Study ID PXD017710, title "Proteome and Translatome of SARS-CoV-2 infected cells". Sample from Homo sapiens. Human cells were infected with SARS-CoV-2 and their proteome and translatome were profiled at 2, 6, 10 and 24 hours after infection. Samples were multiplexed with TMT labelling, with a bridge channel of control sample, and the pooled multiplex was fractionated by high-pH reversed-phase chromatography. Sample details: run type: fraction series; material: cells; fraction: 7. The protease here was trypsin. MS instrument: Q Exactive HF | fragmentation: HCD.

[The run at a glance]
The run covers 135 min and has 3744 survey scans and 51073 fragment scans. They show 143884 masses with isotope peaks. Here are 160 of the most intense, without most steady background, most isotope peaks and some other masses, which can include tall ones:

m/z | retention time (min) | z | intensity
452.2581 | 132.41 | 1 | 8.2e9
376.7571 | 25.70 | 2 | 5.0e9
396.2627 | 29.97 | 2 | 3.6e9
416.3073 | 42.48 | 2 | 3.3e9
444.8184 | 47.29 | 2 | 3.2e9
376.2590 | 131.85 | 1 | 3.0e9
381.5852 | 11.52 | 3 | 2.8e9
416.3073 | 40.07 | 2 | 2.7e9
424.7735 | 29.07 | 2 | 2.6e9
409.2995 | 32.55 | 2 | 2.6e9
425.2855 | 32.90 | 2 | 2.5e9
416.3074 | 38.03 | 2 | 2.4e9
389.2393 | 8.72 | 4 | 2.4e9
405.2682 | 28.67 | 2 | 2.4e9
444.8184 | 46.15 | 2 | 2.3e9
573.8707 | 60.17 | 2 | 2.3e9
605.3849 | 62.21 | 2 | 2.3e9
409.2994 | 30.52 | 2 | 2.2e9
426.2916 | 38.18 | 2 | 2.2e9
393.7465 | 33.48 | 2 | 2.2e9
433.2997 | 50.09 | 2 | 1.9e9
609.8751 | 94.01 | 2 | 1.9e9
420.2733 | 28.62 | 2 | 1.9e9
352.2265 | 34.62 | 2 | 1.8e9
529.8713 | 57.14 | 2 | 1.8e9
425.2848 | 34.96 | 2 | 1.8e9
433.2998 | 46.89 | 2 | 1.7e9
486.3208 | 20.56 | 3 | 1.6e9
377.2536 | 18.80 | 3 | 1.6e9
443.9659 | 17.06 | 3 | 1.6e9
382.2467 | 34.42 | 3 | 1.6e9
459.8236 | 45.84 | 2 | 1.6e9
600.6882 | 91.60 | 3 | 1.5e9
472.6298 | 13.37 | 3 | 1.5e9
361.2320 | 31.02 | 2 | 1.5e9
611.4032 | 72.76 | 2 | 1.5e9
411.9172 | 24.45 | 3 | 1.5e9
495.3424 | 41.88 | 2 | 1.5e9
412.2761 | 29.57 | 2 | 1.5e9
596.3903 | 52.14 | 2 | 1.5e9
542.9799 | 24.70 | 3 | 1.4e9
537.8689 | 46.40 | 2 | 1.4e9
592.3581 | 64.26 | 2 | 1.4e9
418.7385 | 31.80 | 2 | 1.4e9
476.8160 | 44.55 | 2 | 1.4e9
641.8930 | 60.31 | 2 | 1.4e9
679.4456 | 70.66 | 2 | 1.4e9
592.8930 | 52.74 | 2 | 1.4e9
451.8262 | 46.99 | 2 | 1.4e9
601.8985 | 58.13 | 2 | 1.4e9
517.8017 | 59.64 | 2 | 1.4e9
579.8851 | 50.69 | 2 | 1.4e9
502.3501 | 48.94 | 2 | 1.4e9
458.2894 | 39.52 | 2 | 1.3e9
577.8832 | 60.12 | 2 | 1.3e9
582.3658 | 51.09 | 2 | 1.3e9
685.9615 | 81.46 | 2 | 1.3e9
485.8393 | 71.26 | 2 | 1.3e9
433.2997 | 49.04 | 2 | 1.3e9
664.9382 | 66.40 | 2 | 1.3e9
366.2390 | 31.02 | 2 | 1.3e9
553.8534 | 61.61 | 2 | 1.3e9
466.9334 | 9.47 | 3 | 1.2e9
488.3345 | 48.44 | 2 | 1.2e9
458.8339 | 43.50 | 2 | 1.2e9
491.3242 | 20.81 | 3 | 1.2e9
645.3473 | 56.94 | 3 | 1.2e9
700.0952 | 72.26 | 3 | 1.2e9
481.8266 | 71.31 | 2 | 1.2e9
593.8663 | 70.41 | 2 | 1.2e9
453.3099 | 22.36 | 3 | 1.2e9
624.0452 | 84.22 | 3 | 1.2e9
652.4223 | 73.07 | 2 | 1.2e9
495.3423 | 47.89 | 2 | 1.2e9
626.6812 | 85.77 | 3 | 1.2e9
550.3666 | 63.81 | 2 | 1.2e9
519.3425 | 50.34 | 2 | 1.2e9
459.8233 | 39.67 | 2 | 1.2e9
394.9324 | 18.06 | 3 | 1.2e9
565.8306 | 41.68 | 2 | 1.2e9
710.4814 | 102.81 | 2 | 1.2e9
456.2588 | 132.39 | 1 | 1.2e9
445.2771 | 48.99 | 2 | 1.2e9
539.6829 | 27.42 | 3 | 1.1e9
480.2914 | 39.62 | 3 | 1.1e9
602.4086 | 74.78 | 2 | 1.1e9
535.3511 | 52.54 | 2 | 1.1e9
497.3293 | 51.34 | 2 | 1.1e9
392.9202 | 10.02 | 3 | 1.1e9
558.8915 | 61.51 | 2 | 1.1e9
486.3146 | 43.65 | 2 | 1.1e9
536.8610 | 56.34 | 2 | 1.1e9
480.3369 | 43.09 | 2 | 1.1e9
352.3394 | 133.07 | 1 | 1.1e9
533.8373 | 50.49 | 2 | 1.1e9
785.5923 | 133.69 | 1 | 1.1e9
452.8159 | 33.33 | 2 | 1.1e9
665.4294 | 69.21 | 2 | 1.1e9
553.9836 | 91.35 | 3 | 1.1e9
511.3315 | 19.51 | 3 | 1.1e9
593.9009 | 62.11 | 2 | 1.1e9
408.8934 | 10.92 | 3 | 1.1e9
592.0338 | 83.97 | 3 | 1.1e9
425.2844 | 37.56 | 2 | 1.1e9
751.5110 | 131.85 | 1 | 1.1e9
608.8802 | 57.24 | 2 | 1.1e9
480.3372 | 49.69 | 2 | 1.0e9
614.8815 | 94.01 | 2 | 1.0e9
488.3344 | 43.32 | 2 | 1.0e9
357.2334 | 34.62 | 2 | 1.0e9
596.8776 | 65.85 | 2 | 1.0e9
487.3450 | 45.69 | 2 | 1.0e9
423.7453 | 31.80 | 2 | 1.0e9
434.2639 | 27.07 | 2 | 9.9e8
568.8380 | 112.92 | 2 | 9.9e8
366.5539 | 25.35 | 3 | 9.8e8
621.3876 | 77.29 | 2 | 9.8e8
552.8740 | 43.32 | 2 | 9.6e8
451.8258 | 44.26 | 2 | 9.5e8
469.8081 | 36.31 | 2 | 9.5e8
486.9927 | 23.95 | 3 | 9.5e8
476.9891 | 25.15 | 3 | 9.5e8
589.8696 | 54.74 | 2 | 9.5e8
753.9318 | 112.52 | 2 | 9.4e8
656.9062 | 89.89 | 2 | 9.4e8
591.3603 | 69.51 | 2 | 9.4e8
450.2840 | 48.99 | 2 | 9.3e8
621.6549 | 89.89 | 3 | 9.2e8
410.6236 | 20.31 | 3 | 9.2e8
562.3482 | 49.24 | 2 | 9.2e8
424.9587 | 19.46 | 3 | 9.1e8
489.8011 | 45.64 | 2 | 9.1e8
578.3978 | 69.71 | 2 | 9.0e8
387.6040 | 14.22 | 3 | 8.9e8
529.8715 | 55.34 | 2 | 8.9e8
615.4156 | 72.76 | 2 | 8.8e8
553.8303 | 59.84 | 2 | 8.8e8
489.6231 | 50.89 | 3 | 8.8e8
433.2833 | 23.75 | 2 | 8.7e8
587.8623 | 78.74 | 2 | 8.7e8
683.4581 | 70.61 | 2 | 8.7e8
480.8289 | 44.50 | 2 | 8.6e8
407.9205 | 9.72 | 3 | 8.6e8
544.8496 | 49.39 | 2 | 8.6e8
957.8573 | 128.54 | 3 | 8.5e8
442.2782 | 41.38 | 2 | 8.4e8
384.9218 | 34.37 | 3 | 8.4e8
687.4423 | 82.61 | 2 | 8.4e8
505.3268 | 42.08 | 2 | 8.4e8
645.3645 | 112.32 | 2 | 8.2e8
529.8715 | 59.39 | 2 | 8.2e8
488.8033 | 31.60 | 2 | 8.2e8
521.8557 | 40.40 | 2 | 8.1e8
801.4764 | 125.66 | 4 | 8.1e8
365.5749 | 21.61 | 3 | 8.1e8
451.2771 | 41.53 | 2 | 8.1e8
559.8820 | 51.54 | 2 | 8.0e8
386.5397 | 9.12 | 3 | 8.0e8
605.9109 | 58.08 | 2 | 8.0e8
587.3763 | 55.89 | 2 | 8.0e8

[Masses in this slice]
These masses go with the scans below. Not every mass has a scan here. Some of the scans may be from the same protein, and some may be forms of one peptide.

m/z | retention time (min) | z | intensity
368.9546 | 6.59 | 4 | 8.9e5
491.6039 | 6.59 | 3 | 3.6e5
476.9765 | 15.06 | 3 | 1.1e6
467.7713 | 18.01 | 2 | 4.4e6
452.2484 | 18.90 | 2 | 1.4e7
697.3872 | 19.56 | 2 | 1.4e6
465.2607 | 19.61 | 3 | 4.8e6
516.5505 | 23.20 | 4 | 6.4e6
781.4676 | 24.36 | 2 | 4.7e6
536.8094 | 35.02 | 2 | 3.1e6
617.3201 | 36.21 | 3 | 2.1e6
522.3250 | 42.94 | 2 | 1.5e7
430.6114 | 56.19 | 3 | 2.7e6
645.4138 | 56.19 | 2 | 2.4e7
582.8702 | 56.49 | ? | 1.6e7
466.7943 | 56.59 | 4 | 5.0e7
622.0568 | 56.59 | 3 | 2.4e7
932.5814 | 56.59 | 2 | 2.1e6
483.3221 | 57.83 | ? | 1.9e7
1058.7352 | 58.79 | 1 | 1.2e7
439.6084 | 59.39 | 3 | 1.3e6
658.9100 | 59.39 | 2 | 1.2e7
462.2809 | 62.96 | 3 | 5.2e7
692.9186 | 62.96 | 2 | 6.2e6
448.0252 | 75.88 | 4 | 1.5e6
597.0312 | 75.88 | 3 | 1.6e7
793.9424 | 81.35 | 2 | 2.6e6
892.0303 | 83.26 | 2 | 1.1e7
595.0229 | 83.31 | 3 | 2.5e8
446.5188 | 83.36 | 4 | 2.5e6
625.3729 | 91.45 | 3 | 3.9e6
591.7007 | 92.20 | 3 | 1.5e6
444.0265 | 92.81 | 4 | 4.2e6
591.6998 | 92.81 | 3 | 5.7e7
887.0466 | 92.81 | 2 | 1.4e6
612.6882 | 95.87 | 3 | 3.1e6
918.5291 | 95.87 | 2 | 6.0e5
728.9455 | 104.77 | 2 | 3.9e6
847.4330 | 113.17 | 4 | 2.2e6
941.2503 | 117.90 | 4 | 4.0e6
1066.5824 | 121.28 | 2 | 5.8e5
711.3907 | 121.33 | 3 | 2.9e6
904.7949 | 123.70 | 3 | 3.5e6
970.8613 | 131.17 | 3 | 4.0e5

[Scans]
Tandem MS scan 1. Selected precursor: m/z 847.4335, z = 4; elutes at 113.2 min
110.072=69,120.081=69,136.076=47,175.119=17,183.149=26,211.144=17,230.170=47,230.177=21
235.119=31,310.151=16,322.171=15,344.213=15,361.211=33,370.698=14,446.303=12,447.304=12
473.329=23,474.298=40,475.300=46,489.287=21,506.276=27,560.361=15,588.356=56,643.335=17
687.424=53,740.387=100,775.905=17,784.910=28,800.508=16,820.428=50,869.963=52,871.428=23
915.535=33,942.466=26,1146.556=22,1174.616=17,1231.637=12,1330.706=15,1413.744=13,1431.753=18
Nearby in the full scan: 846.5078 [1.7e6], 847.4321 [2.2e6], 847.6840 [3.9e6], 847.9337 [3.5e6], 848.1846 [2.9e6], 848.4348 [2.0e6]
Proposed peptide: [TMT6plex]-TTGVVLDSGDGVTHAVPIYEGFAMPHSIMR
Certainty: 99%
Fragment annotation: 175.119 = y1, 506.276 = y4, 643.335 = y5, 322.171 = y5²⁺, 740.387 = y6, 370.698 = y6²⁺, 871.428 = y7, 942.466 = y8, 1146.556 = y10, 489.287 = b3, 588.356 = b4, 687.424 = b5, 800.508 = b6, 915.535 = b7, 1174.616 = b10, 1231.637 = b11, 1330.706 = b12, 1431.753 = b13, 784.910 = b14²⁺, 820.428 = b15²⁺, 869.963 = b16²⁺, 1413.744 = b13-H2O, 775.905 = b14-H2O²⁺, 560.361 = a4, 183.149 = int PI-CO, 211.144 = int PI, 235.119 = int PH, 310.151 = int THA, 110.072 = Imm-H, 120.081 = Imm-F, 136.076 = Imm-Y, 230.170 = whole tag

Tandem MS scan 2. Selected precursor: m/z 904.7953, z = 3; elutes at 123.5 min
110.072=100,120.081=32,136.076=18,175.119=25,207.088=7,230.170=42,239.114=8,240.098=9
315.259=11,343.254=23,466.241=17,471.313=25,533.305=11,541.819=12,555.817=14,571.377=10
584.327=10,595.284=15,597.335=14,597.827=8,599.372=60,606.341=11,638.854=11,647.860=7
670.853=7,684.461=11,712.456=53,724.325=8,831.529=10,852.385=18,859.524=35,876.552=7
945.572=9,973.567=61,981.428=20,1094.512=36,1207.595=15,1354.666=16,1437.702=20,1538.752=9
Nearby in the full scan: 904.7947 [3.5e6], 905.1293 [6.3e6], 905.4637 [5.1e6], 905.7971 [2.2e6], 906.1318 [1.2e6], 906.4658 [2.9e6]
Proposed peptide: [TMT6plex]-LQQLFNHTM[Oxidation]FILEQEEYQR
Certainty: 99%
Fragment annotation: 175.119 = y1, 466.241 = y3, 595.284 = y4, 724.325 = y5, 852.385 = y6, 981.428 = y7, 1094.512 = y8, 1207.595 = y9, 1354.666 = y10, 343.254 = b1, 471.313 = b2, 599.372 = b3, 712.456 = b4, 859.524 = b5, 973.567 = b6, 555.817 = b7²⁺, 606.341 = b8²⁺, 1437.702 = y11-CH4SO, 1538.752 = y12-CH4SO, 597.335 = b8-H2O²⁺, 597.827 = b8-NH3²⁺, 670.853 = b9-H2O²⁺, 315.259 = a1, 571.377 = a3, 684.461 = a4, 831.529 = a5, 945.572 = a6, 239.114 = int HT, 110.072 = Imm-H, 120.081 = Imm-F, 136.076 = Imm-Y, 230.170 = whole tag

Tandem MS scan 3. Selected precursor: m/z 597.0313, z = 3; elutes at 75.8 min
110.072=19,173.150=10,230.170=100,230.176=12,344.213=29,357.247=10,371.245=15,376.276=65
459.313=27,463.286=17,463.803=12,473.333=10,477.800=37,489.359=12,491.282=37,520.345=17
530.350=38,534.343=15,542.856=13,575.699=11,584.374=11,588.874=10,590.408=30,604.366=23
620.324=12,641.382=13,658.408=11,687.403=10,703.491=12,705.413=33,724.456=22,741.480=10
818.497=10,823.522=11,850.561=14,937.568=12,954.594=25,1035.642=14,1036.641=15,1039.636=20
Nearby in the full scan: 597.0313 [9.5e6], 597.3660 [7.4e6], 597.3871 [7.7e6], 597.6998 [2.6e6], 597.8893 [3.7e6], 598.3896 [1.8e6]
Proposed peptide: [TMT6plex]-LRLEVNM[Oxidation]QALK[TMT6plex]
Certainty: 45%
Alternatives: [TMT6plex]-LRLEVNLQAM[Oxidation]K[TMT6plex] (25%)
Fragment annotation, assuming the first: 376.276 = y1, 489.359 = y2, 741.480 = b4, 371.245 = b4²⁺, 954.594 = b6, 477.800 = b6²⁺, 724.456 = b4-NH3, 823.522 = b5-NH3, 937.568 = b6-NH3, 575.699 = p-CH4SO³⁺, 230.170 = whole tag

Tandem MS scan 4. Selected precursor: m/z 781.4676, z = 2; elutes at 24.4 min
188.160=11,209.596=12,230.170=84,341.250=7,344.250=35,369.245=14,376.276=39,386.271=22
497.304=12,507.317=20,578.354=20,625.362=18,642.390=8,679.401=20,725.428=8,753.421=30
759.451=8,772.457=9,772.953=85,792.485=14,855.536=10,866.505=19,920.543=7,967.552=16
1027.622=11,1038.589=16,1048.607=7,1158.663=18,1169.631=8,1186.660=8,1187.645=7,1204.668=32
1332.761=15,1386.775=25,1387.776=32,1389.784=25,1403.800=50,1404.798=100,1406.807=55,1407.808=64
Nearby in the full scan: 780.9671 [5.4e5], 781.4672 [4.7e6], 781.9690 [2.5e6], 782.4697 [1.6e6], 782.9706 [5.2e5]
Proposed peptide: [TMT6plex]-RQQQLTAMK[TMT6plex]
Certainty: 99%
Fragment annotation: 376.276 = y1, 507.317 = y2, 578.354 = y3, 679.401 = y4, 792.485 = y5, 920.543 = y6, 1048.607 = y7, 386.271 = b1, 642.390 = b3, 1186.660 = b8, 497.304 = b2-NH3, 625.362 = b3-NH3, 753.421 = b4-NH3, 866.505 = b5-NH3, 967.552 = b6-NH3, 1038.589 = b7-NH3, 1169.631 = b8-NH3, 1158.663 = a8, 772.457 = p-H2O²⁺, 772.953 = p-NH3²⁺, 230.170 = whole tag

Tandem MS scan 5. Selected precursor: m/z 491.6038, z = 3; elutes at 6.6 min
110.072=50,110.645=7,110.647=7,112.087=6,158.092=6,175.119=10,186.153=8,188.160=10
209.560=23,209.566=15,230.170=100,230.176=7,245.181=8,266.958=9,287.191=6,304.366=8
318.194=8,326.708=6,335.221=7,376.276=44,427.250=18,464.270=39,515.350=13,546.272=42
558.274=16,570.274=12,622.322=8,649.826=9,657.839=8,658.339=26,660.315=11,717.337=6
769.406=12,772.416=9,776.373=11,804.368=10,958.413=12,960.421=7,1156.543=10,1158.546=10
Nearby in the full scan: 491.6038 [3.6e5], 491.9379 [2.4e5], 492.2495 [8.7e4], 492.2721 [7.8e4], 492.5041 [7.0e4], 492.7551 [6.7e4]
Proposed peptide: [TMT6plex]-GGSDGGGSHRK[TMT6plex]
Certainty: 99%
Fragment annotation: 376.276 = y1, 335.221 = y3²⁺, 464.270 = y7²⁺, 287.191 = b1, 546.272 = b4, 660.315 = b6, 717.337 = b7, 804.368 = b8, 515.350 = y2-NH3, 326.708 = y3-NH3²⁺, 427.250 = y6-NH3²⁺, 776.373 = a8, 110.072 = Imm-H, 112.087 = Imm-R-NH3, 230.170 = whole tag

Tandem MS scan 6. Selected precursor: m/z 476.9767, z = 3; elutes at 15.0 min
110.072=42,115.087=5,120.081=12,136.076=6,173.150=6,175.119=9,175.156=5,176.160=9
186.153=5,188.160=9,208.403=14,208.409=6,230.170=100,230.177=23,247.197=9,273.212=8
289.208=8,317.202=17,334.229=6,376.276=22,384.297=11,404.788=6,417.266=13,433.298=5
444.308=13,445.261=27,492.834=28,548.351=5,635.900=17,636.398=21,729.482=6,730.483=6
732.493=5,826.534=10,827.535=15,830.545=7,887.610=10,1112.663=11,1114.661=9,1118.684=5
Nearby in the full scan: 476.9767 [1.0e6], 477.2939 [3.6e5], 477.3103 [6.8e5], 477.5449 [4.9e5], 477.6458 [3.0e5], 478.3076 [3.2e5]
Proposed peptide: [TMT6plex]-SQPPGK[TMT6plex]K[TMT6plex]
Certainty: 95%
Fragment annotation: 376.276 = y1, 887.610 = y4, 444.308 = y4²⁺, 492.834 = y5²⁺, 317.202 = b1, 445.261 = b2, 548.351 = y6-NH3²⁺, 289.208 = a1, 417.266 = a2, 230.170 = whole tag

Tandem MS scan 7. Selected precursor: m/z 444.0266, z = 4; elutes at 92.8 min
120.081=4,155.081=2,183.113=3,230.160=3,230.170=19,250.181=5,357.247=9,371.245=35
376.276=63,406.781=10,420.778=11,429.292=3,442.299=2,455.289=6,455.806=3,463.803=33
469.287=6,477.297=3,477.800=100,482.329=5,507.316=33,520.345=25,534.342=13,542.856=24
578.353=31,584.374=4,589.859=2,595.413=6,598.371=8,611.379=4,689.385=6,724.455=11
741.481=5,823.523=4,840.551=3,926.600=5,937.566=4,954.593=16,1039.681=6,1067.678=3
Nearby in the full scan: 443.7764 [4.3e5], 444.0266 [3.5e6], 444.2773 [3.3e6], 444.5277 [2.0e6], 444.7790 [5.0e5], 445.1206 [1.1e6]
Proposed peptide: [TMT6plex]-LRLEVNLQAMK[TMT6plex]
Certainty: 99%
Fragment annotation: 376.276 = y1, 507.316 = y2, 578.353 = y3, 250.181 = b2²⁺, 741.481 = b4, 371.245 = b4²⁺, 840.551 = b5, 420.778 = b5²⁺, 954.593 = b6, 477.800 = b6²⁺, 1067.678 = b7, 534.342 = b7²⁺, 598.371 = b8²⁺, 689.385 = y4-NH3, 482.329 = b2-NH3, 595.413 = b3-NH3, 724.455 = b4-NH3, 823.523 = b5-NH3, 937.566 = b6-NH3, 469.287 = b6-NH3²⁺, 589.859 = b8-NH3²⁺, 926.600 = a6, 1039.681 = a7, 230.170 = whole tag

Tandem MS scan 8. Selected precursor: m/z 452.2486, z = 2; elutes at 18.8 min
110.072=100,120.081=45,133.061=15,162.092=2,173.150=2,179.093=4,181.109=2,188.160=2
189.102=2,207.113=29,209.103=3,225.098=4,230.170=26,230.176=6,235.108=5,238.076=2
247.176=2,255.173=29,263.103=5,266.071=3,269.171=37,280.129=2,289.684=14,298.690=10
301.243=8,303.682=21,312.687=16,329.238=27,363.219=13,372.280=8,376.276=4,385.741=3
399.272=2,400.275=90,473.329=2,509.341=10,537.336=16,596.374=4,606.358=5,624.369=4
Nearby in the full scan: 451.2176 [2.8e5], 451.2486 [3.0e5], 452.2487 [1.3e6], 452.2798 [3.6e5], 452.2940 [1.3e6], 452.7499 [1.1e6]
Proposed peptide: [TMT6plex]-VAHSGFG
Certainty: 60%
Fragment annotation: 280.129 = y3, 329.238 = b1, 400.275 = b2, 537.336 = b3, 624.369 = b4, 312.687 = b4²⁺, 606.358 = b4-H2O, 303.682 = b4-H2O²⁺, 301.243 = a1, 372.280 = a2, 509.341 = a3, 596.374 = a4, 181.109 = int AH-CO, 209.103 = int AH, 225.098 = int HS, 110.072 = Imm-H, 120.081 = Imm-F, 230.170 = whole tag

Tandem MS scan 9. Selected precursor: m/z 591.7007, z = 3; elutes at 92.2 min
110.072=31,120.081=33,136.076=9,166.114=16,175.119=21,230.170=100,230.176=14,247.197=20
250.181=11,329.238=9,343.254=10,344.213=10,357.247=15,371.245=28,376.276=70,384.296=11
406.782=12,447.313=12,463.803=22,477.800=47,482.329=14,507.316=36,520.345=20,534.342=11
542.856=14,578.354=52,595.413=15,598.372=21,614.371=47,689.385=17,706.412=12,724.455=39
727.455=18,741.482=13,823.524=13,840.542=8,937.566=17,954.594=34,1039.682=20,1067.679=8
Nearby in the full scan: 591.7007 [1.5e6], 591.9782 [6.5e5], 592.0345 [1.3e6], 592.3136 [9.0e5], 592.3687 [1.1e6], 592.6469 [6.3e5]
The same neutral mass as scan 7, in a different charge state. Shared peaks include scan 7's b6, b6²⁺, b7, b7²⁺, b8²⁺, y1, y2 and y3.
Proposed peptide: [TMT6plex]-LRLEVNLQAMK[TMT6plex]
Certainty: 99%
Fragment annotation: 376.276 = y1, 507.316 = y2, 578.354 = y3, 706.412 = y4, 343.254 = b1, 250.181 = b2²⁺, 741.482 = b4, 371.245 = b4²⁺, 954.594 = b6, 477.800 = b6²⁺, 1067.679 = b7, 534.342 = b7²⁺, 598.372 = b8²⁺, 689.385 = y4-NH3, 482.329 = b2-NH3, 595.413 = b3-NH3, 724.455 = b4-NH3, 823.524 = b5-NH3, 937.566 = b6-NH3, 1039.682 = a7, 230.170 = whole tag

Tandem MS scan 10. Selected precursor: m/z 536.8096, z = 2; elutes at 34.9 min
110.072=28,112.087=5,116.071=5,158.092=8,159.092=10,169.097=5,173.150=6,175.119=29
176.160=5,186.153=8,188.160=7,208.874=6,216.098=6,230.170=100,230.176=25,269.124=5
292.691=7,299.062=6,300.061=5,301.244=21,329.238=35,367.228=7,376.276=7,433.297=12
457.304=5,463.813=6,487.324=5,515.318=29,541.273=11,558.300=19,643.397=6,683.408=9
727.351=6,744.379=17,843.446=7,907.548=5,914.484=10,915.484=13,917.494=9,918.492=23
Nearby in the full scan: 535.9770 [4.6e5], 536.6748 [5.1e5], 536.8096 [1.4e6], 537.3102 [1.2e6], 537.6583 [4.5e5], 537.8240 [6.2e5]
Proposed peptide: [TMT6plex]-VWPASQR
Certainty: 99%
Fragment annotation: 175.119 = y1, 558.300 = y5, 744.379 = y6, 329.238 = b1, 515.318 = b2, 683.408 = b4, 158.092 = y1-NH3, 541.273 = y5-NH3, 727.351 = y6-NH3, 301.244 = a1, 487.324 = a2, 112.087 = Imm-R-NH3, 159.092 = Imm-W, 230.170 = whole tag

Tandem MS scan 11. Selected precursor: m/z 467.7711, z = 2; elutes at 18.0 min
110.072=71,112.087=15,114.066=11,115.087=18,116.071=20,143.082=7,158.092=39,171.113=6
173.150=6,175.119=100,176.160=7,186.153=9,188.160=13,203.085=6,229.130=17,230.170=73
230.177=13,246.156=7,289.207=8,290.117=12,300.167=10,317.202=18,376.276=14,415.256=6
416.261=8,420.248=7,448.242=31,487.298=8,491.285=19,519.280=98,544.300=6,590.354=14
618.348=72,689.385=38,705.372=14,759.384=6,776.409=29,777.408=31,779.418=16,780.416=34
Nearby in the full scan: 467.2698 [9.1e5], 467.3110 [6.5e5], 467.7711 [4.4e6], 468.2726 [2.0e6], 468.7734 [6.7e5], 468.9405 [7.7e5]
Proposed peptide: [TMT6plex]-SMAVAAR
Certainty: 99%
Fragment annotation: 175.119 = y1, 246.156 = y2, 416.261 = y4, 487.298 = y5, 317.202 = b1, 448.242 = b2, 519.280 = b3, 618.348 = b4, 689.385 = b5, 158.092 = y1-NH3, 229.130 = y2-NH3, 300.167 = y3-NH3, 289.207 = a1, 420.248 = a2, 491.285 = a3, 590.354 = a4, 115.087 = int AA-CO, 143.082 = int AA, 171.113 = int AV, 203.085 = int MA, 112.087 = Imm-R-NH3, 230.170 = whole tag

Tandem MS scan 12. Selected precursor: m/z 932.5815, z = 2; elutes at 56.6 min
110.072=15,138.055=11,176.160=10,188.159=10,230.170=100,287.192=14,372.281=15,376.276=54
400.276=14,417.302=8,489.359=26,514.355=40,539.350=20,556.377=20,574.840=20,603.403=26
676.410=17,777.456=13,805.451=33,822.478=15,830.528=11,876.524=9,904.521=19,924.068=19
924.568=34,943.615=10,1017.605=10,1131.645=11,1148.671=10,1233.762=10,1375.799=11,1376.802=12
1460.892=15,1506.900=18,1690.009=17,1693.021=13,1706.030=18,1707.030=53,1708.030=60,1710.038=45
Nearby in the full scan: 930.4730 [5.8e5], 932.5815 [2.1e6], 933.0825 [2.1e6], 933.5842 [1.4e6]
Proposed peptide: [TMT6plex]-GIRHEVININLK[TMT6plex]
Certainty: 99%
Fragment annotation: 376.276 = y1, 489.359 = y2, 603.403 = y3, 830.528 = y5, 943.615 = y6, 287.192 = b1, 400.276 = b2, 556.377 = b3, 822.478 = b5, 1148.671 = b8, 574.840 = b8²⁺, 1375.799 = b10, 539.350 = b3-NH3, 676.410 = b4-NH3, 805.451 = b5-NH3, 904.521 = b6-NH3, 1017.605 = b7-NH3, 1131.645 = b8-NH3, 372.281 = a2, 924.068 = p-NH3²⁺, 110.072 = Imm-H, 230.170 = whole tag, 924.568 = p-NH3²⁺ 13C, 1376.802 = b10 13C

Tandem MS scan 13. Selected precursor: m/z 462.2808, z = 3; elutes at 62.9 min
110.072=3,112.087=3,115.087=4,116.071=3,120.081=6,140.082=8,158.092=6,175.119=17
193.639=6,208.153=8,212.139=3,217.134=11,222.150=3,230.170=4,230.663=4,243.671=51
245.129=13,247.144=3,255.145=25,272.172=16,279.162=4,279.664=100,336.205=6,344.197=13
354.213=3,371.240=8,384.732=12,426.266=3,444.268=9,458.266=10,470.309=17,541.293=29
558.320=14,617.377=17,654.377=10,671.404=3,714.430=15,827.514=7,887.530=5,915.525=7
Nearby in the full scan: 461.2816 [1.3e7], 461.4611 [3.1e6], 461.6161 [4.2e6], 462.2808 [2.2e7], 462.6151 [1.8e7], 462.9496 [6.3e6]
Proposed peptide: [TMT6plex]-RGDLPFVVPR
Certainty: 99%
Fragment annotation: 175.119 = y1, 272.172 = y2, 371.240 = y3, 470.309 = y4, 617.377 = y5, 714.430 = y6, 827.514 = y7, 193.639 = b1²⁺, 222.150 = b2²⁺, 558.320 = b3, 279.664 = b3²⁺, 671.404 = b4, 336.205 = b4²⁺, 384.732 = b5²⁺, 915.525 = b6, 458.266 = b6²⁺, 158.092 = y1-NH3, 255.145 = y2-NH3, 354.213 = y3-NH3, 426.266 = b2-NH3, 541.293 = b3-NH3, 654.377 = b4-NH3, 887.530 = a6, 217.134 = int PF-CO, 245.129 = int PF, 247.144 = int FV, 344.197 = int PFV, 112.087 = Imm-R-NH3, 120.081 = Imm-F, 230.170 = whole tag

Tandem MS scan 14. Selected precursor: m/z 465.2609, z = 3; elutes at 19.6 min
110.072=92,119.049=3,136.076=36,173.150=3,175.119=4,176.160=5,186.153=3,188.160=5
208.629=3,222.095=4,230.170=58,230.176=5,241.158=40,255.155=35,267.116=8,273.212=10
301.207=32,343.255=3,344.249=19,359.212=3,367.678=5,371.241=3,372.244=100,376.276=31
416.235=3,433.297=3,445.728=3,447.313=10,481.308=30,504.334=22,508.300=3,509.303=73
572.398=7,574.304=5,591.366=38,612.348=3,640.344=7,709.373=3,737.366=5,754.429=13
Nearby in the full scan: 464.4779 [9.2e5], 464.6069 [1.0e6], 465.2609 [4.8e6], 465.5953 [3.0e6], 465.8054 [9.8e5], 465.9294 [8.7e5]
Proposed peptide: [TMT6plex]-AAHMYSGAK[TMT6plex]
Certainty: 99%
Fragment annotation: 376.276 = y1, 447.313 = y2, 504.334 = y3, 591.366 = y4, 754.429 = y5, 301.207 = b1, 372.244 = b2, 509.303 = b3, 255.155 = b3²⁺, 640.344 = b4, 445.728 = b6²⁺, 273.212 = a1, 344.249 = a2, 481.308 = a3, 612.348 = a4, 110.072 = Imm-H, 136.076 = Imm-Y, 230.170 = whole tag

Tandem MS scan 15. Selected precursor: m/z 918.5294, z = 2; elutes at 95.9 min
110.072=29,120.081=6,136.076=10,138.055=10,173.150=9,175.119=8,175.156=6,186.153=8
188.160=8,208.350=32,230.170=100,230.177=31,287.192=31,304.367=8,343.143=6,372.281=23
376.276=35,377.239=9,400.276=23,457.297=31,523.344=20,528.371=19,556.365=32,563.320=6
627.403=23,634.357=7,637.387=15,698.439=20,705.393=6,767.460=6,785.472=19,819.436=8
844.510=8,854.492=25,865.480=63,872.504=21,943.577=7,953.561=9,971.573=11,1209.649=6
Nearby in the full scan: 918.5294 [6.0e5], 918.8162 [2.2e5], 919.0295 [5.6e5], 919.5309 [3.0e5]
Proposed peptide: [TMT6plex]-GIGVAASSVPMNFK[TMT6plex]
Certainty: 99%
Fragment annotation: 376.276 = y1, 523.344 = y2, 637.387 = y3, 865.480 = y5, 1209.649 = y9, 287.192 = b1, 400.276 = b2, 457.297 = b3, 556.365 = b4, 627.403 = b5, 698.439 = b6, 785.472 = b7, 872.504 = b8, 971.573 = b9, 767.460 = b7-H2O, 854.492 = b8-H2O, 953.561 = b9-H2O, 372.281 = a2, 528.371 = a4, 844.510 = a8, 943.577 = a9, 343.143 = int PMN, 120.081 = Imm-F, 230.170 = whole tag

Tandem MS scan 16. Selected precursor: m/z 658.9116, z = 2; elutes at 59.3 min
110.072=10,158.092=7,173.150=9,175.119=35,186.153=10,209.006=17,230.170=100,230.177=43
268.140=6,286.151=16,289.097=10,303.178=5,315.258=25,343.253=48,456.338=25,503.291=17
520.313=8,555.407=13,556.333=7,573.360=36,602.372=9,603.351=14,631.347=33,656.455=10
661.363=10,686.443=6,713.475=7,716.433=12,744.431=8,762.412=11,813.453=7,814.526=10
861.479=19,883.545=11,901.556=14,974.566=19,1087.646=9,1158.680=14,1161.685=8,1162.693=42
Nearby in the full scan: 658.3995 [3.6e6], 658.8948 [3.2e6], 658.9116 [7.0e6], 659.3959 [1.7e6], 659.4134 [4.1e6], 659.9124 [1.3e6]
Proposed peptide: [TMT6plex]-LIVTGTSIQR
Certainty: 99%
Fragment annotation: 175.119 = y1, 303.178 = y2, 503.291 = y4, 661.363 = y6, 762.412 = y7, 861.479 = y8, 974.566 = y9, 343.253 = b1, 456.338 = b2, 555.407 = b3, 656.455 = b4, 713.475 = b5, 814.526 = b6, 901.556 = b7, 158.092 = y1-NH3, 286.151 = y2-NH3, 883.545 = b7-H2O, 315.258 = a1, 230.170 = whole tag

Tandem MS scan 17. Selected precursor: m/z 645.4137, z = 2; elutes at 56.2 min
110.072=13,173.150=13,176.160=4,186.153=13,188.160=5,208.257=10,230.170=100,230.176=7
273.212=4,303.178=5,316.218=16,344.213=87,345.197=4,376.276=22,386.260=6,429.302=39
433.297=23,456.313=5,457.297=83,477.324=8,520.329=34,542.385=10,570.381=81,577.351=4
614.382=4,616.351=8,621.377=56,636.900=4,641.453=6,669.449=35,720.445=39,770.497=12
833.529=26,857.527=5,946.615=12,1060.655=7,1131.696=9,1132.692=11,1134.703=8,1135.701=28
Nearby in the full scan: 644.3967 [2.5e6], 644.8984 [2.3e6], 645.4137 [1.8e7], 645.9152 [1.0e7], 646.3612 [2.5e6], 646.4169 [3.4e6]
Proposed peptide: [TMT6plex]-NLLVTSGK[TMT6plex]
Certainty: 99%
Fragment annotation: 376.276 = y1, 433.297 = y2, 520.329 = y3, 621.377 = y4, 720.445 = y5, 833.529 = y6, 946.615 = y7, 344.213 = b1, 457.297 = b2, 570.381 = b3, 669.449 = b4, 770.497 = b5, 857.527 = b6, 316.218 = a1, 429.302 = a2, 542.385 = a3, 641.453 = a4, 636.900 = p-NH3²⁺, 230.170 = whole tag

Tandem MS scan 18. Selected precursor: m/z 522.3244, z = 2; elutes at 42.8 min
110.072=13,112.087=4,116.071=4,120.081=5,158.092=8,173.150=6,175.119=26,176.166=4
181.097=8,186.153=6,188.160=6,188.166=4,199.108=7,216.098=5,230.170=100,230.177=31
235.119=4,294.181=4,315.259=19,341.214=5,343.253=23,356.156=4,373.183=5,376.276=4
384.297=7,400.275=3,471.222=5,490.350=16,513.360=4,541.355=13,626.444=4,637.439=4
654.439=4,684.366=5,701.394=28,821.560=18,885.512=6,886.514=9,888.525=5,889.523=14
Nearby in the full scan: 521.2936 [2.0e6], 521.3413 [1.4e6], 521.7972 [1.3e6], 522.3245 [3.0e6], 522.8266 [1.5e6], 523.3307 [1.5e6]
Proposed peptide: [TMT6plex]-LPTISQR
Certainty: 95%
Fragment annotation: 175.119 = y1, 701.394 = y6, 343.253 = b1, 541.355 = b3, 654.439 = b4, 158.092 = y1-NH3, 373.183 = y3-NH3, 684.366 = y6-NH3, 315.259 = a1, 513.360 = a3, 626.444 = a4, 112.087 = Imm-R-NH3, 230.170 = whole tag

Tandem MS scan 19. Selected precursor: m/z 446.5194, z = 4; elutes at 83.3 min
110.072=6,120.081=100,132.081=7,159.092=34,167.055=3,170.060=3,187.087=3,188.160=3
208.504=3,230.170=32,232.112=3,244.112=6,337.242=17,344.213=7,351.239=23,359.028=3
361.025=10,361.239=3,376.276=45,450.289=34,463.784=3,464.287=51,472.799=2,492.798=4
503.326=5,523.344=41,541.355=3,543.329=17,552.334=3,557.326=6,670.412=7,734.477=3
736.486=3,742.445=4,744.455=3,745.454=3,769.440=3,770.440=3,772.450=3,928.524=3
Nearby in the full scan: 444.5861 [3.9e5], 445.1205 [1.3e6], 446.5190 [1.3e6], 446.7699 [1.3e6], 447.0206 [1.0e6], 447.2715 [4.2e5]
Proposed peptide: [TMT6plex]-NK[TMT6plex]PEWFFK[TMT6plex]
Certainty: 99%
Fragment annotation: 376.276 = y1, 523.344 = y2, 670.412 = y3, 344.213 = b1, 351.239 = b2²⁺, 464.287 = b4²⁺, 557.326 = b5²⁺, 770.440 = int K[TMT6plex]PEW, 120.081 = Imm-F, 159.092 = Imm-W, 230.170 = whole tag

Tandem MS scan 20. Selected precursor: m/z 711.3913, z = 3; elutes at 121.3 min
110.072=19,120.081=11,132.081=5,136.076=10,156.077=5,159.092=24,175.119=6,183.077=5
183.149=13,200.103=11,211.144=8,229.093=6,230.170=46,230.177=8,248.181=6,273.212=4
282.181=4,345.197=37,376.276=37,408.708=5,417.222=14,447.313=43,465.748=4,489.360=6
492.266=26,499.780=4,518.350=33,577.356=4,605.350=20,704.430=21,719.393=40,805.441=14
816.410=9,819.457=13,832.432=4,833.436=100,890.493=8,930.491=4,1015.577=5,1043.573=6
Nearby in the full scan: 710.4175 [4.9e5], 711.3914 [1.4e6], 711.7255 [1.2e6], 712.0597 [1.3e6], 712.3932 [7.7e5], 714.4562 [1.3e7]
Proposed peptide: [TMT6plex]-N[Deamidated]FINNPLAQADWAAK[TMT6plex]
Certainty: 99%
Fragment annotation: 376.276 = y1, 447.313 = y2, 518.350 = y3, 704.430 = y4, 819.457 = y5, 890.493 = y6, 345.197 = b1, 492.266 = b2, 605.350 = b3, 719.393 = b4, 833.436 = b5, 930.491 = b6, 1043.573 = b7, 816.410 = b5-NH3, 577.356 = a3, 805.441 = a5, 1015.577 = a7, 183.149 = int PL-CO, 200.103 = int AQ, 211.144 = int PL, 229.093 = int NN, 282.181 = int PLA, 120.081 = Imm-F, 159.092 = Imm-W, 230.170 = whole tag

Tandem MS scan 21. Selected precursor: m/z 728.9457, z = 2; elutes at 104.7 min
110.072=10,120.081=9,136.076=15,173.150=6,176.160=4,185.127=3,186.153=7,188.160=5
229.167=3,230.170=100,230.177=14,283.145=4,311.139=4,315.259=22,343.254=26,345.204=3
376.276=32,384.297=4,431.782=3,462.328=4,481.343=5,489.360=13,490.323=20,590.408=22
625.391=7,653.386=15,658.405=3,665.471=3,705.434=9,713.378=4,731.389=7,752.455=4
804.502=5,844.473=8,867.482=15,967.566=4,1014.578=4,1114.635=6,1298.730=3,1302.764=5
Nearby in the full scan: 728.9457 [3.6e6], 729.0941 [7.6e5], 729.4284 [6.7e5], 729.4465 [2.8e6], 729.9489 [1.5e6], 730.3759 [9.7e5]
Proposed peptide: [TMT6plex]-IFYVDTLK[TMT6plex]
Certainty: 99%
Fragment annotation: 376.276 = y1, 489.360 = y2, 590.408 = y3, 705.434 = y4, 804.502 = y5, 967.566 = y6, 1114.635 = y7, 343.254 = b1, 490.323 = b2, 653.386 = b3, 752.455 = b4, 867.482 = b5, 315.259 = a1, 462.328 = a2, 625.391 = a3, 283.145 = int FY-CO, 311.139 = int FY, 120.081 = Imm-F, 136.076 = Imm-Y, 230.170 = whole tag

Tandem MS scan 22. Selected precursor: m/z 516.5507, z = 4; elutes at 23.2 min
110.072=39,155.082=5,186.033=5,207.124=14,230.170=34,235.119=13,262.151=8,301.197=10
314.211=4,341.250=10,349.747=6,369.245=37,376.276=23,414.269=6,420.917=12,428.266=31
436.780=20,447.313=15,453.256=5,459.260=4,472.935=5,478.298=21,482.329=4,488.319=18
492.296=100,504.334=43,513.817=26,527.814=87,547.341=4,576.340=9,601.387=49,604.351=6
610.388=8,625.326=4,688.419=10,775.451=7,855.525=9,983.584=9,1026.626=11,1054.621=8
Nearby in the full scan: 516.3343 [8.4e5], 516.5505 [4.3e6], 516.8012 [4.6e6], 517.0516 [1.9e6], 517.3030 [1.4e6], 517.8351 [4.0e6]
Proposed peptide: [TMT6plex]-RLQVEQAPHSSPGAK[TMT6plex]
Certainty: 99%
Fragment annotation: 376.276 = y1, 447.313 = y2, 504.334 = y3, 601.387 = y4, 301.197 = y4²⁺, 688.419 = y5, 775.451 = y6, 314.211 = b3²⁺, 855.525 = b5, 428.266 = b5²⁺, 983.584 = b6, 492.296 = b6²⁺, 1054.621 = b7, 527.814 = b7²⁺, 576.340 = b8²⁺, 459.260 = b10³⁺, 482.329 = b2-NH3, 610.388 = b3-NH3, 1026.626 = a7, 155.082 = int PG, 207.124 = int PH-CO, 235.119 = int PH, 110.072 = Imm-H, 230.170 = whole tag

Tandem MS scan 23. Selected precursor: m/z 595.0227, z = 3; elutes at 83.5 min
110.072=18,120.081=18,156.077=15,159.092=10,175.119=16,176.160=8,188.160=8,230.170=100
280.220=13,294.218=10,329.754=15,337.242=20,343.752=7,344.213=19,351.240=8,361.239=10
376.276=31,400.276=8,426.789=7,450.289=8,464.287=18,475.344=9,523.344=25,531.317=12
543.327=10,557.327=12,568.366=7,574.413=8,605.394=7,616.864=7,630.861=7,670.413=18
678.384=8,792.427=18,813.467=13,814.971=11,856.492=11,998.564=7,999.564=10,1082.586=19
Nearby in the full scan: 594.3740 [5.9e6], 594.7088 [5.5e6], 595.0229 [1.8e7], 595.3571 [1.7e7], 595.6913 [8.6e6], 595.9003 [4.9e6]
The same neutral mass as scan 19, at another charge and at about the same time. Shared peaks include scan 19's b1, b2²⁺, b4²⁺, b5²⁺, y1, y2 and y3.
Proposed peptide: [TMT6plex]-NK[TMT6plex]PEWFFK[TMT6plex]
Certainty: 99%
Fragment annotation: 376.276 = y1, 523.344 = y2, 670.413 = y3, 856.492 = y4, 1082.586 = y6, 344.213 = b1, 351.240 = b2²⁺, 464.287 = b4²⁺, 557.327 = b5²⁺, 630.861 = b6²⁺, 120.081 = Imm-F, 159.092 = Imm-W, 230.170 = whole tag

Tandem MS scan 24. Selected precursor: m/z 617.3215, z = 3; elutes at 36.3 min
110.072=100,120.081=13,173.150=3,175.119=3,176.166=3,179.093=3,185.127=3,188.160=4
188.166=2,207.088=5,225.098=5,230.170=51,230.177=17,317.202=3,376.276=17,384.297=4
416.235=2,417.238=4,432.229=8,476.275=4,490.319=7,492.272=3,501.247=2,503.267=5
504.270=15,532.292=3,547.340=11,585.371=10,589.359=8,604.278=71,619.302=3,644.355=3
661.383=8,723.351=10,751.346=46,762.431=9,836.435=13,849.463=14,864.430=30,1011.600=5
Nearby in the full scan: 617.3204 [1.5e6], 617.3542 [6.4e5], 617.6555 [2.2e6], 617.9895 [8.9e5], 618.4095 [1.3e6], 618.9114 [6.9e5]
Proposed peptide: [TMT6plex]-SDGDFLHSTNGNK[TMT6plex]
Certainty: 99%
Fragment annotation: 376.276 = y1, 490.319 = y2, 547.340 = y3, 661.383 = y4, 762.431 = y5, 849.463 = y6, 317.202 = b1, 432.229 = b2, 604.278 = b4, 751.346 = b5, 864.430 = b6, 501.247 = b7²⁺, 644.355 = y4-NH3, 723.351 = a5, 836.435 = a6, 207.088 = int HS-H2O, 225.098 = int HS, 110.072 = Imm-H, 120.081 = Imm-F, 230.170 = whole tag

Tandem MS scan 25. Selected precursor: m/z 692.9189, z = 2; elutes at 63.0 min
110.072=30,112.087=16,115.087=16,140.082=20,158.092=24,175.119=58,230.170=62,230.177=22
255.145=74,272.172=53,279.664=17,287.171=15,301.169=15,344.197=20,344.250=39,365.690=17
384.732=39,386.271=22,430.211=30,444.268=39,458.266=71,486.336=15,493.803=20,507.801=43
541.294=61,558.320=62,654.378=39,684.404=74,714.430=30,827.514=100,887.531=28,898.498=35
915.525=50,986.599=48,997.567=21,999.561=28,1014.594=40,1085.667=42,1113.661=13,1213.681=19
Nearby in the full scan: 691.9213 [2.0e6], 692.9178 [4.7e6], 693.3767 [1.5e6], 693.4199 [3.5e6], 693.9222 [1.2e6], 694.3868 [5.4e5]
The same neutral mass as scan 13, in a different charge state and at about the same time. The peaks in common include that scan's b3, b5²⁺, b6, b6²⁺, y1, y2, y6 and y7.
Proposed peptide: [TMT6plex]-RGDLPFVVPR
Certainty: 99%
Fragment annotation: 175.119 = y1, 272.172 = y2, 714.430 = y6, 827.514 = y7, 999.561 = y9, 386.271 = b1, 558.320 = b3, 384.732 = b5²⁺, 915.525 = b6, 458.266 = b6²⁺, 1014.594 = b7, 507.801 = b7²⁺, 1113.661 = b8, 158.092 = y1-NH3, 255.145 = y2-NH3, 541.294 = b3-NH3, 654.378 = b4-NH3, 898.498 = b6-NH3, 997.567 = b7-NH3, 887.531 = a6, 986.599 = a7, 1085.667 = a8, 684.404 = p-NH3²⁺, 344.197 = int PFV, 112.087 = Imm-R-NH3, 230.170 = whole tag

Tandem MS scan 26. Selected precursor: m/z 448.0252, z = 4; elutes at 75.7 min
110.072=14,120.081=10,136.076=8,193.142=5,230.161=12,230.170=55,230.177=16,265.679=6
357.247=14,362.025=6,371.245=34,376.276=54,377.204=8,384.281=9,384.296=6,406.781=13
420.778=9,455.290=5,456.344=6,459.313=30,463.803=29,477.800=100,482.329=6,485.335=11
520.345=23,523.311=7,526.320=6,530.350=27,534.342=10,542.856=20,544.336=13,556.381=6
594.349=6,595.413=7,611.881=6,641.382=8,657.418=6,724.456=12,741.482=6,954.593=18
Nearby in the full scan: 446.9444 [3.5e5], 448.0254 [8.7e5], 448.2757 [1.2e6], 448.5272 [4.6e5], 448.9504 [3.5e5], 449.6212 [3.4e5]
Compared with scan 9, the neutral mass is about 15.99 Da heavier. Recurring here: that scan's b4, b4²⁺, b6, b6²⁺, b7²⁺ and y1. Shifted by that mass: scan 9's y2 to 523.311, y3 to 594.349.
Proposed peptide: [TMT6plex]-LRLEVNLQAM[Oxidation]K[TMT6plex]
Certainty: 99%
Fragment annotation: 376.276 = y1, 523.311 = y2, 594.349 = y3, 741.482 = b4, 371.245 = b4²⁺, 420.778 = b5²⁺, 954.593 = b6, 477.800 = b6²⁺, 534.342 = b7²⁺, 459.313 = y2-CH4SO, 530.350 = y3-CH4SO, 482.329 = b2-NH3, 595.413 = b3-NH3, 724.456 = b4-NH3, 230.170 = whole tag

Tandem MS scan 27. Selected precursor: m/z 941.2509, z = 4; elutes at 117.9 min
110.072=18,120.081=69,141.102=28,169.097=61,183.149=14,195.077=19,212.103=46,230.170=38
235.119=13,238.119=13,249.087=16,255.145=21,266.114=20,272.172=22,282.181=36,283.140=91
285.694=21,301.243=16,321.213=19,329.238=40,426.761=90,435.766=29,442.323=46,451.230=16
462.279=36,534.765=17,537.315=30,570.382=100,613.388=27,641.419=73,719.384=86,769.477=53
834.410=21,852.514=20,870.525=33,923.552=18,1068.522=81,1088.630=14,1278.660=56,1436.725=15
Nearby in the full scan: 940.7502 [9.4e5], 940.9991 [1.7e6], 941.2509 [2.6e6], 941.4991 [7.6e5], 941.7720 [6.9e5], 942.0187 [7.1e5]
Proposed peptide: unassigned

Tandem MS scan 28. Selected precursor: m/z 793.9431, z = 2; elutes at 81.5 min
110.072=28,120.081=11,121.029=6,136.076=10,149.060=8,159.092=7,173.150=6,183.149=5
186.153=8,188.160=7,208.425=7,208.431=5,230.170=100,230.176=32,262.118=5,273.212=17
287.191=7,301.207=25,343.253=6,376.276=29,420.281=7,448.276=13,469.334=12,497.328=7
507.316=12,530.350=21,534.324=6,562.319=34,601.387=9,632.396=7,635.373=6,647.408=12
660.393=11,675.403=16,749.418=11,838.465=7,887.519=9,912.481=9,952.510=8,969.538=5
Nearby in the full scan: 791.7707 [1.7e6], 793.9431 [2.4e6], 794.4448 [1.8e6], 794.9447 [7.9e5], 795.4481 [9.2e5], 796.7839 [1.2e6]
Proposed peptide: [TMT6plex]-AFNLYNQMK[TMT6plex]
Certainty: 99%
Fragment annotation: 376.276 = y1, 507.316 = y2, 635.373 = y3, 749.418 = y4, 912.481 = y5, 301.207 = b1, 448.276 = b2, 562.319 = b3, 675.403 = b4, 838.465 = b5, 952.510 = b6, 273.212 = a1, 420.281 = a2, 534.324 = a3, 647.408 = a4, 262.118 = int FN, 120.081 = Imm-F, 136.076 = Imm-Y, 230.170 = whole tag

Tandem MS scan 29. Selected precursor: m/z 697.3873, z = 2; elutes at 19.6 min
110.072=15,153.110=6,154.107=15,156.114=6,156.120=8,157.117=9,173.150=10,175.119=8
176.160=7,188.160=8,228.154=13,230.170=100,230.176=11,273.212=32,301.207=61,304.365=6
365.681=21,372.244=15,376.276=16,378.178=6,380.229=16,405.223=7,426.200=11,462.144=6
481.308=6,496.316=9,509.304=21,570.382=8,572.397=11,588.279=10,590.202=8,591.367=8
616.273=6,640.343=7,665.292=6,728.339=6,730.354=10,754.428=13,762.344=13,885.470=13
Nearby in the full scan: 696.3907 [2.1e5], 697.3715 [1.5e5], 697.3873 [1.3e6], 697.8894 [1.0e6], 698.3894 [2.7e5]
The same neutral mass as scan 14, at another charge and at about the same time. Shared peaks include scan 14's b1, b2, b3, b4, y1, y4 and y5.
Proposed peptide: [TMT6plex]-AAHMYSGAK[TMT6plex]
Certainty: 99%
Fragment annotation: 376.276 = y1, 591.367 = y4, 754.428 = y5, 885.470 = y6, 301.207 = b1, 372.244 = b2, 509.304 = b3, 640.343 = b4, 273.212 = a1, 481.308 = a3, 110.072 = Imm-H, 230.170 = whole tag

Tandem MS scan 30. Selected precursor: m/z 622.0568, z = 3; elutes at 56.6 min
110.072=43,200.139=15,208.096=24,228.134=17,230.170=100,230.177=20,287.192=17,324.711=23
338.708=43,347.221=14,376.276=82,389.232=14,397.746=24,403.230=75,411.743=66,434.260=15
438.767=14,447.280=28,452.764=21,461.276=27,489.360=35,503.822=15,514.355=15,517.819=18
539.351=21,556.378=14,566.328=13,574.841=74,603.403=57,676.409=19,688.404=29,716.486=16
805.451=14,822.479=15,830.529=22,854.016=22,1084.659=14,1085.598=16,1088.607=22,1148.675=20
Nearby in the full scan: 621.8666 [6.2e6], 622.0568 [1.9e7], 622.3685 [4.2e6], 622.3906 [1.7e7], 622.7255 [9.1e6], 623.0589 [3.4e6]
Same neutral mass as scan 12, in a different charge state and at about the same time. Recurring here: scan 12's b3, b5, b8, b8²⁺, y1, y2, y3 and y5.
Proposed peptide: [TMT6plex]-GIRHEVININLK[TMT6plex]
Certainty: 99%
Fragment annotation: 376.276 = y1, 489.360 = y2, 603.403 = y3, 716.486 = y4, 830.529 = y5, 287.192 = b1, 556.378 = b3, 347.221 = b4²⁺, 822.479 = b5, 411.743 = b5²⁺, 461.276 = b6²⁺, 517.819 = b7²⁺, 1148.675 = b8, 574.841 = b8²⁺, 688.404 = b10²⁺, 539.351 = b3-NH3, 676.409 = b4-NH3, 338.708 = b4-NH3²⁺, 805.451 = b5-NH3, 403.230 = b5-NH3²⁺, 452.764 = b6-NH3²⁺, 566.328 = b8-NH3²⁺, 200.139 = int IN-CO, 228.134 = int IN, 110.072 = Imm-H, 230.170 = whole tag

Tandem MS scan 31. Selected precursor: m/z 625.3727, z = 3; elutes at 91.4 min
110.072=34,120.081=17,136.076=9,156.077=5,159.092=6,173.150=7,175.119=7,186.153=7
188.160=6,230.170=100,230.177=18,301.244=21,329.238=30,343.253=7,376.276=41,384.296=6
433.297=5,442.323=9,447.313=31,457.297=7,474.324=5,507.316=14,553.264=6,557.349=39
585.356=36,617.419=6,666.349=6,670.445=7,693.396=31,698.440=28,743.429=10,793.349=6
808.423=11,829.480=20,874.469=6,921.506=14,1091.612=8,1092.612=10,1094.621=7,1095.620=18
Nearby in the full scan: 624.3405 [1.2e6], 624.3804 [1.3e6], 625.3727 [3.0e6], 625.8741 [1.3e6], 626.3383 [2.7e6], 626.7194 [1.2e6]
Proposed peptide: [TMT6plex]-LNQIMVGTGNGLAK[TMT6plex]
Certainty: 99%
Fragment annotation: 376.276 = y1, 447.313 = y2, 617.419 = y4, 343.253 = b1, 457.297 = b2, 585.356 = b3, 698.440 = b4, 829.480 = b5, 670.445 = a4, 230.170 = whole tag

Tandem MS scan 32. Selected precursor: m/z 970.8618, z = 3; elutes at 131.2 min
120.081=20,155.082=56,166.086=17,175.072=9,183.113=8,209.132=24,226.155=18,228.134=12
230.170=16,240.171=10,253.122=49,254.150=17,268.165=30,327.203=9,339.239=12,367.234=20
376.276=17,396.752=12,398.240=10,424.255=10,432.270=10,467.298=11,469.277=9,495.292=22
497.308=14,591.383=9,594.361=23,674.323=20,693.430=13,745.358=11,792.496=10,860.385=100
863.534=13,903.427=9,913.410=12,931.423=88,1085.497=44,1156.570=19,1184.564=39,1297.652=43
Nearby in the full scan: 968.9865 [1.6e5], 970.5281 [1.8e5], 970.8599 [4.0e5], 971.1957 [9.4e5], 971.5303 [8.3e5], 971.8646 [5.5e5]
Proposed peptide: [TMT6plex]-EGEEADAPGVIPGIVGAVVVAVAGAISSF
Certainty: 90%
Fragment annotation: 166.086 = y1, 253.122 = y2, 674.323 = b4, 745.358 = b5, 860.385 = b6, 931.423 = b7, 1085.497 = b9, 1184.564 = b10, 1297.652 = b11, 913.410 = b7-H2O, 903.427 = a7, 1156.570 = a10, 155.082 = int PG, 175.072 = int SS, 228.134 = int VGA, 254.150 = int PGV, 268.165 = int IPG, 327.203 = int GIVG, 367.234 = int PGVI, 424.255 = int PGIVG, 495.292 = int PGIVGA, 120.081 = Imm-F, 230.170 = whole tag

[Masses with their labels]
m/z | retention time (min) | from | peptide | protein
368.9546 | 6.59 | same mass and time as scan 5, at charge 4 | [TMT6plex]-GGSDGGGSHRK[TMT6plex] | CD99
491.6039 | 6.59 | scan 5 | [TMT6plex]-GGSDGGGSHRK[TMT6plex] | CD99
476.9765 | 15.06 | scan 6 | [TMT6plex]-SQPPGK[TMT6plex]K[TMT6plex] | BUD13
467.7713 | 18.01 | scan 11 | [TMT6plex]-SMAVAAR | MYH9 (or a close relative)
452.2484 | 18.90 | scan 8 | [TMT6plex]-VAHSGFG (uncertain) | CNPY2, if the peptide is right
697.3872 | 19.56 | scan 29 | [TMT6plex]-AAHMYSGAK[TMT6plex] | BUD13
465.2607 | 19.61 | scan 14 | [TMT6plex]-AAHMYSGAK[TMT6plex] | BUD13
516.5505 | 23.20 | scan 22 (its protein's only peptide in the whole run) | [TMT6plex]-RLQVEQAPHSSPGAK[TMT6plex] | HDDC3 (rests on one peptide)
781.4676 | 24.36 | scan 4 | [TMT6plex]-RQQQLTAMK[TMT6plex] | MYH9 (or a close relative)
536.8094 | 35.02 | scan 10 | [TMT6plex]-VWPASQR | CERT1
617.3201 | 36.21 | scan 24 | [TMT6plex]-SDGDFLHSTNGNK[TMT6plex] | CERT1
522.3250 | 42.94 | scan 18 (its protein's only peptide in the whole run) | [TMT6plex]-LPTISQR | TOMM20 (rests on one peptide)
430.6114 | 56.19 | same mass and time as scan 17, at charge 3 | [TMT6plex]-NLLVTSGK[TMT6plex] | WDR3
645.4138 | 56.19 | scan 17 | [TMT6plex]-NLLVTSGK[TMT6plex] | WDR3
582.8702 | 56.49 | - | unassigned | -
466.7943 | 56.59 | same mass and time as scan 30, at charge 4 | [TMT6plex]-GIRHEVININLK[TMT6plex] | GSTO1
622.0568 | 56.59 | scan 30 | [TMT6plex]-GIRHEVININLK[TMT6plex] | GSTO1
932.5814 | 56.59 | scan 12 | [TMT6plex]-GIRHEVININLK[TMT6plex] | GSTO1
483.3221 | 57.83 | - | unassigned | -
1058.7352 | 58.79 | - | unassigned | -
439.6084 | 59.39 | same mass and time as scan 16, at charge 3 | [TMT6plex]-LIVTGTSIQR | WDR70
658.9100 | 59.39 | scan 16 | [TMT6plex]-LIVTGTSIQR | WDR70
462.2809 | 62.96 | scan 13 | [TMT6plex]-RGDLPFVVPR | MYH9
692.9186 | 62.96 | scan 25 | [TMT6plex]-RGDLPFVVPR | MYH9
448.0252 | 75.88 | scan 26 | [TMT6plex]-LRLEVNLQAM[Oxidation]K[TMT6plex] | MYH9
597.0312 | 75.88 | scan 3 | [TMT6plex]-LRLEVNM[Oxidation]QALK[TMT6plex] (only a guess) | -
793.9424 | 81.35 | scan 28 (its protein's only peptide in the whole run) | [TMT6plex]-AFNLYNQMK[TMT6plex] | PTCD1 (rests on one peptide)
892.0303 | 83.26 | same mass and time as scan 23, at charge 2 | [TMT6plex]-NK[TMT6plex]PEWFFK[TMT6plex] | GSTO1
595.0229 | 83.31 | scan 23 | [TMT6plex]-NK[TMT6plex]PEWFFK[TMT6plex] | GSTO1
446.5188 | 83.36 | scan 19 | [TMT6plex]-NK[TMT6plex]PEWFFK[TMT6plex] | GSTO1
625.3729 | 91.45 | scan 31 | [TMT6plex]-LNQIMVGTGNGLAK[TMT6plex] | WDR70
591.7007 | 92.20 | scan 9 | [TMT6plex]-LRLEVNLQAMK[TMT6plex] | MYH9
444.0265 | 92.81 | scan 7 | [TMT6plex]-LRLEVNLQAMK[TMT6plex] | MYH9
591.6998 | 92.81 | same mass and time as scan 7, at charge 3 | [TMT6plex]-LRLEVNLQAMK[TMT6plex] | MYH9
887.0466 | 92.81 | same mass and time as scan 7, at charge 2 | [TMT6plex]-LRLEVNLQAMK[TMT6plex] | MYH9
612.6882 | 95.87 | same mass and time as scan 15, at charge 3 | [TMT6plex]-GIGVAASSVPMNFK[TMT6plex] | TFIP11
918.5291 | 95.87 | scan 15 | [TMT6plex]-GIGVAASSVPMNFK[TMT6plex] | TFIP11
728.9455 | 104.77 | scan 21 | [TMT6plex]-IFYVDTLK[TMT6plex] | WDR3
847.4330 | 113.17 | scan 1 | [TMT6plex]-TTGVVLDSGDGVTHAVPIYEGFAMPHSIMR | ACTR1A (or a close relative)
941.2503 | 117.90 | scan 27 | unassigned | -
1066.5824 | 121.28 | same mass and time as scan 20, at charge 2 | [TMT6plex]-N[Deamidated]FINNPLAQADWAAK[TMT6plex] | MYH9
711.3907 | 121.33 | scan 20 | [TMT6plex]-N[Deamidated]FINNPLAQADWAAK[TMT6plex] | MYH9
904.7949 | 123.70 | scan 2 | [TMT6plex]-LQQLFNHTM[Oxidation]FILEQEEYQR | MYH9 (or a close relative)
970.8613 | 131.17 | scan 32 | [TMT6plex]-EGEEADAPGVIPGIVGAVVVAVAGAISSF | CD99

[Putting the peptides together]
- Scans 2, 4, 7, 9, 11, 13, 20, 25 and 26: 6 peptides of Myosin-9 (MYH9, P35579). These scans cover residues 15-29, 476-494, 802-810, 1556-1566, 1606-1612 and 1923-1932 of its 1960 residues. 3 of the peptides could also come from a close relative.
- Scans 5 and 32: 2 peptides of CD99 antigen (CD99, P14209). These scans cover residues 106-145 of its 185 residues.
- Scans 6, 14 and 29: 2 peptides of BUD13 homolog (BUD13, Q9BRD0). These scans cover residues 412-427 of its 619 residues.
- Scans 10 and 24: 2 peptides of Ceramide transfer protein (CERT1, Q9Y5P4). These scans cover residues 212-224 and 498-504 of its 624 residues.
- Scans 12, 19, 23 and 30: 2 peptides of Glutathione S-transferase omega-1 (GSTO1, P78417). These scans cover residues 46-65 of its 241 residues.
- Scans 16 and 31: 2 peptides of WD repeat-containing protein 70 (WDR70, Q9NW82). These scans cover residues 437-446 and 483-496 of its 654 residues.
- Scans 17 and 21: 2 peptides of WD repeat-containing protein 3 (WDR3, Q9UNX4). These scans cover residues 162-169 and 575-582 of its 943 residues.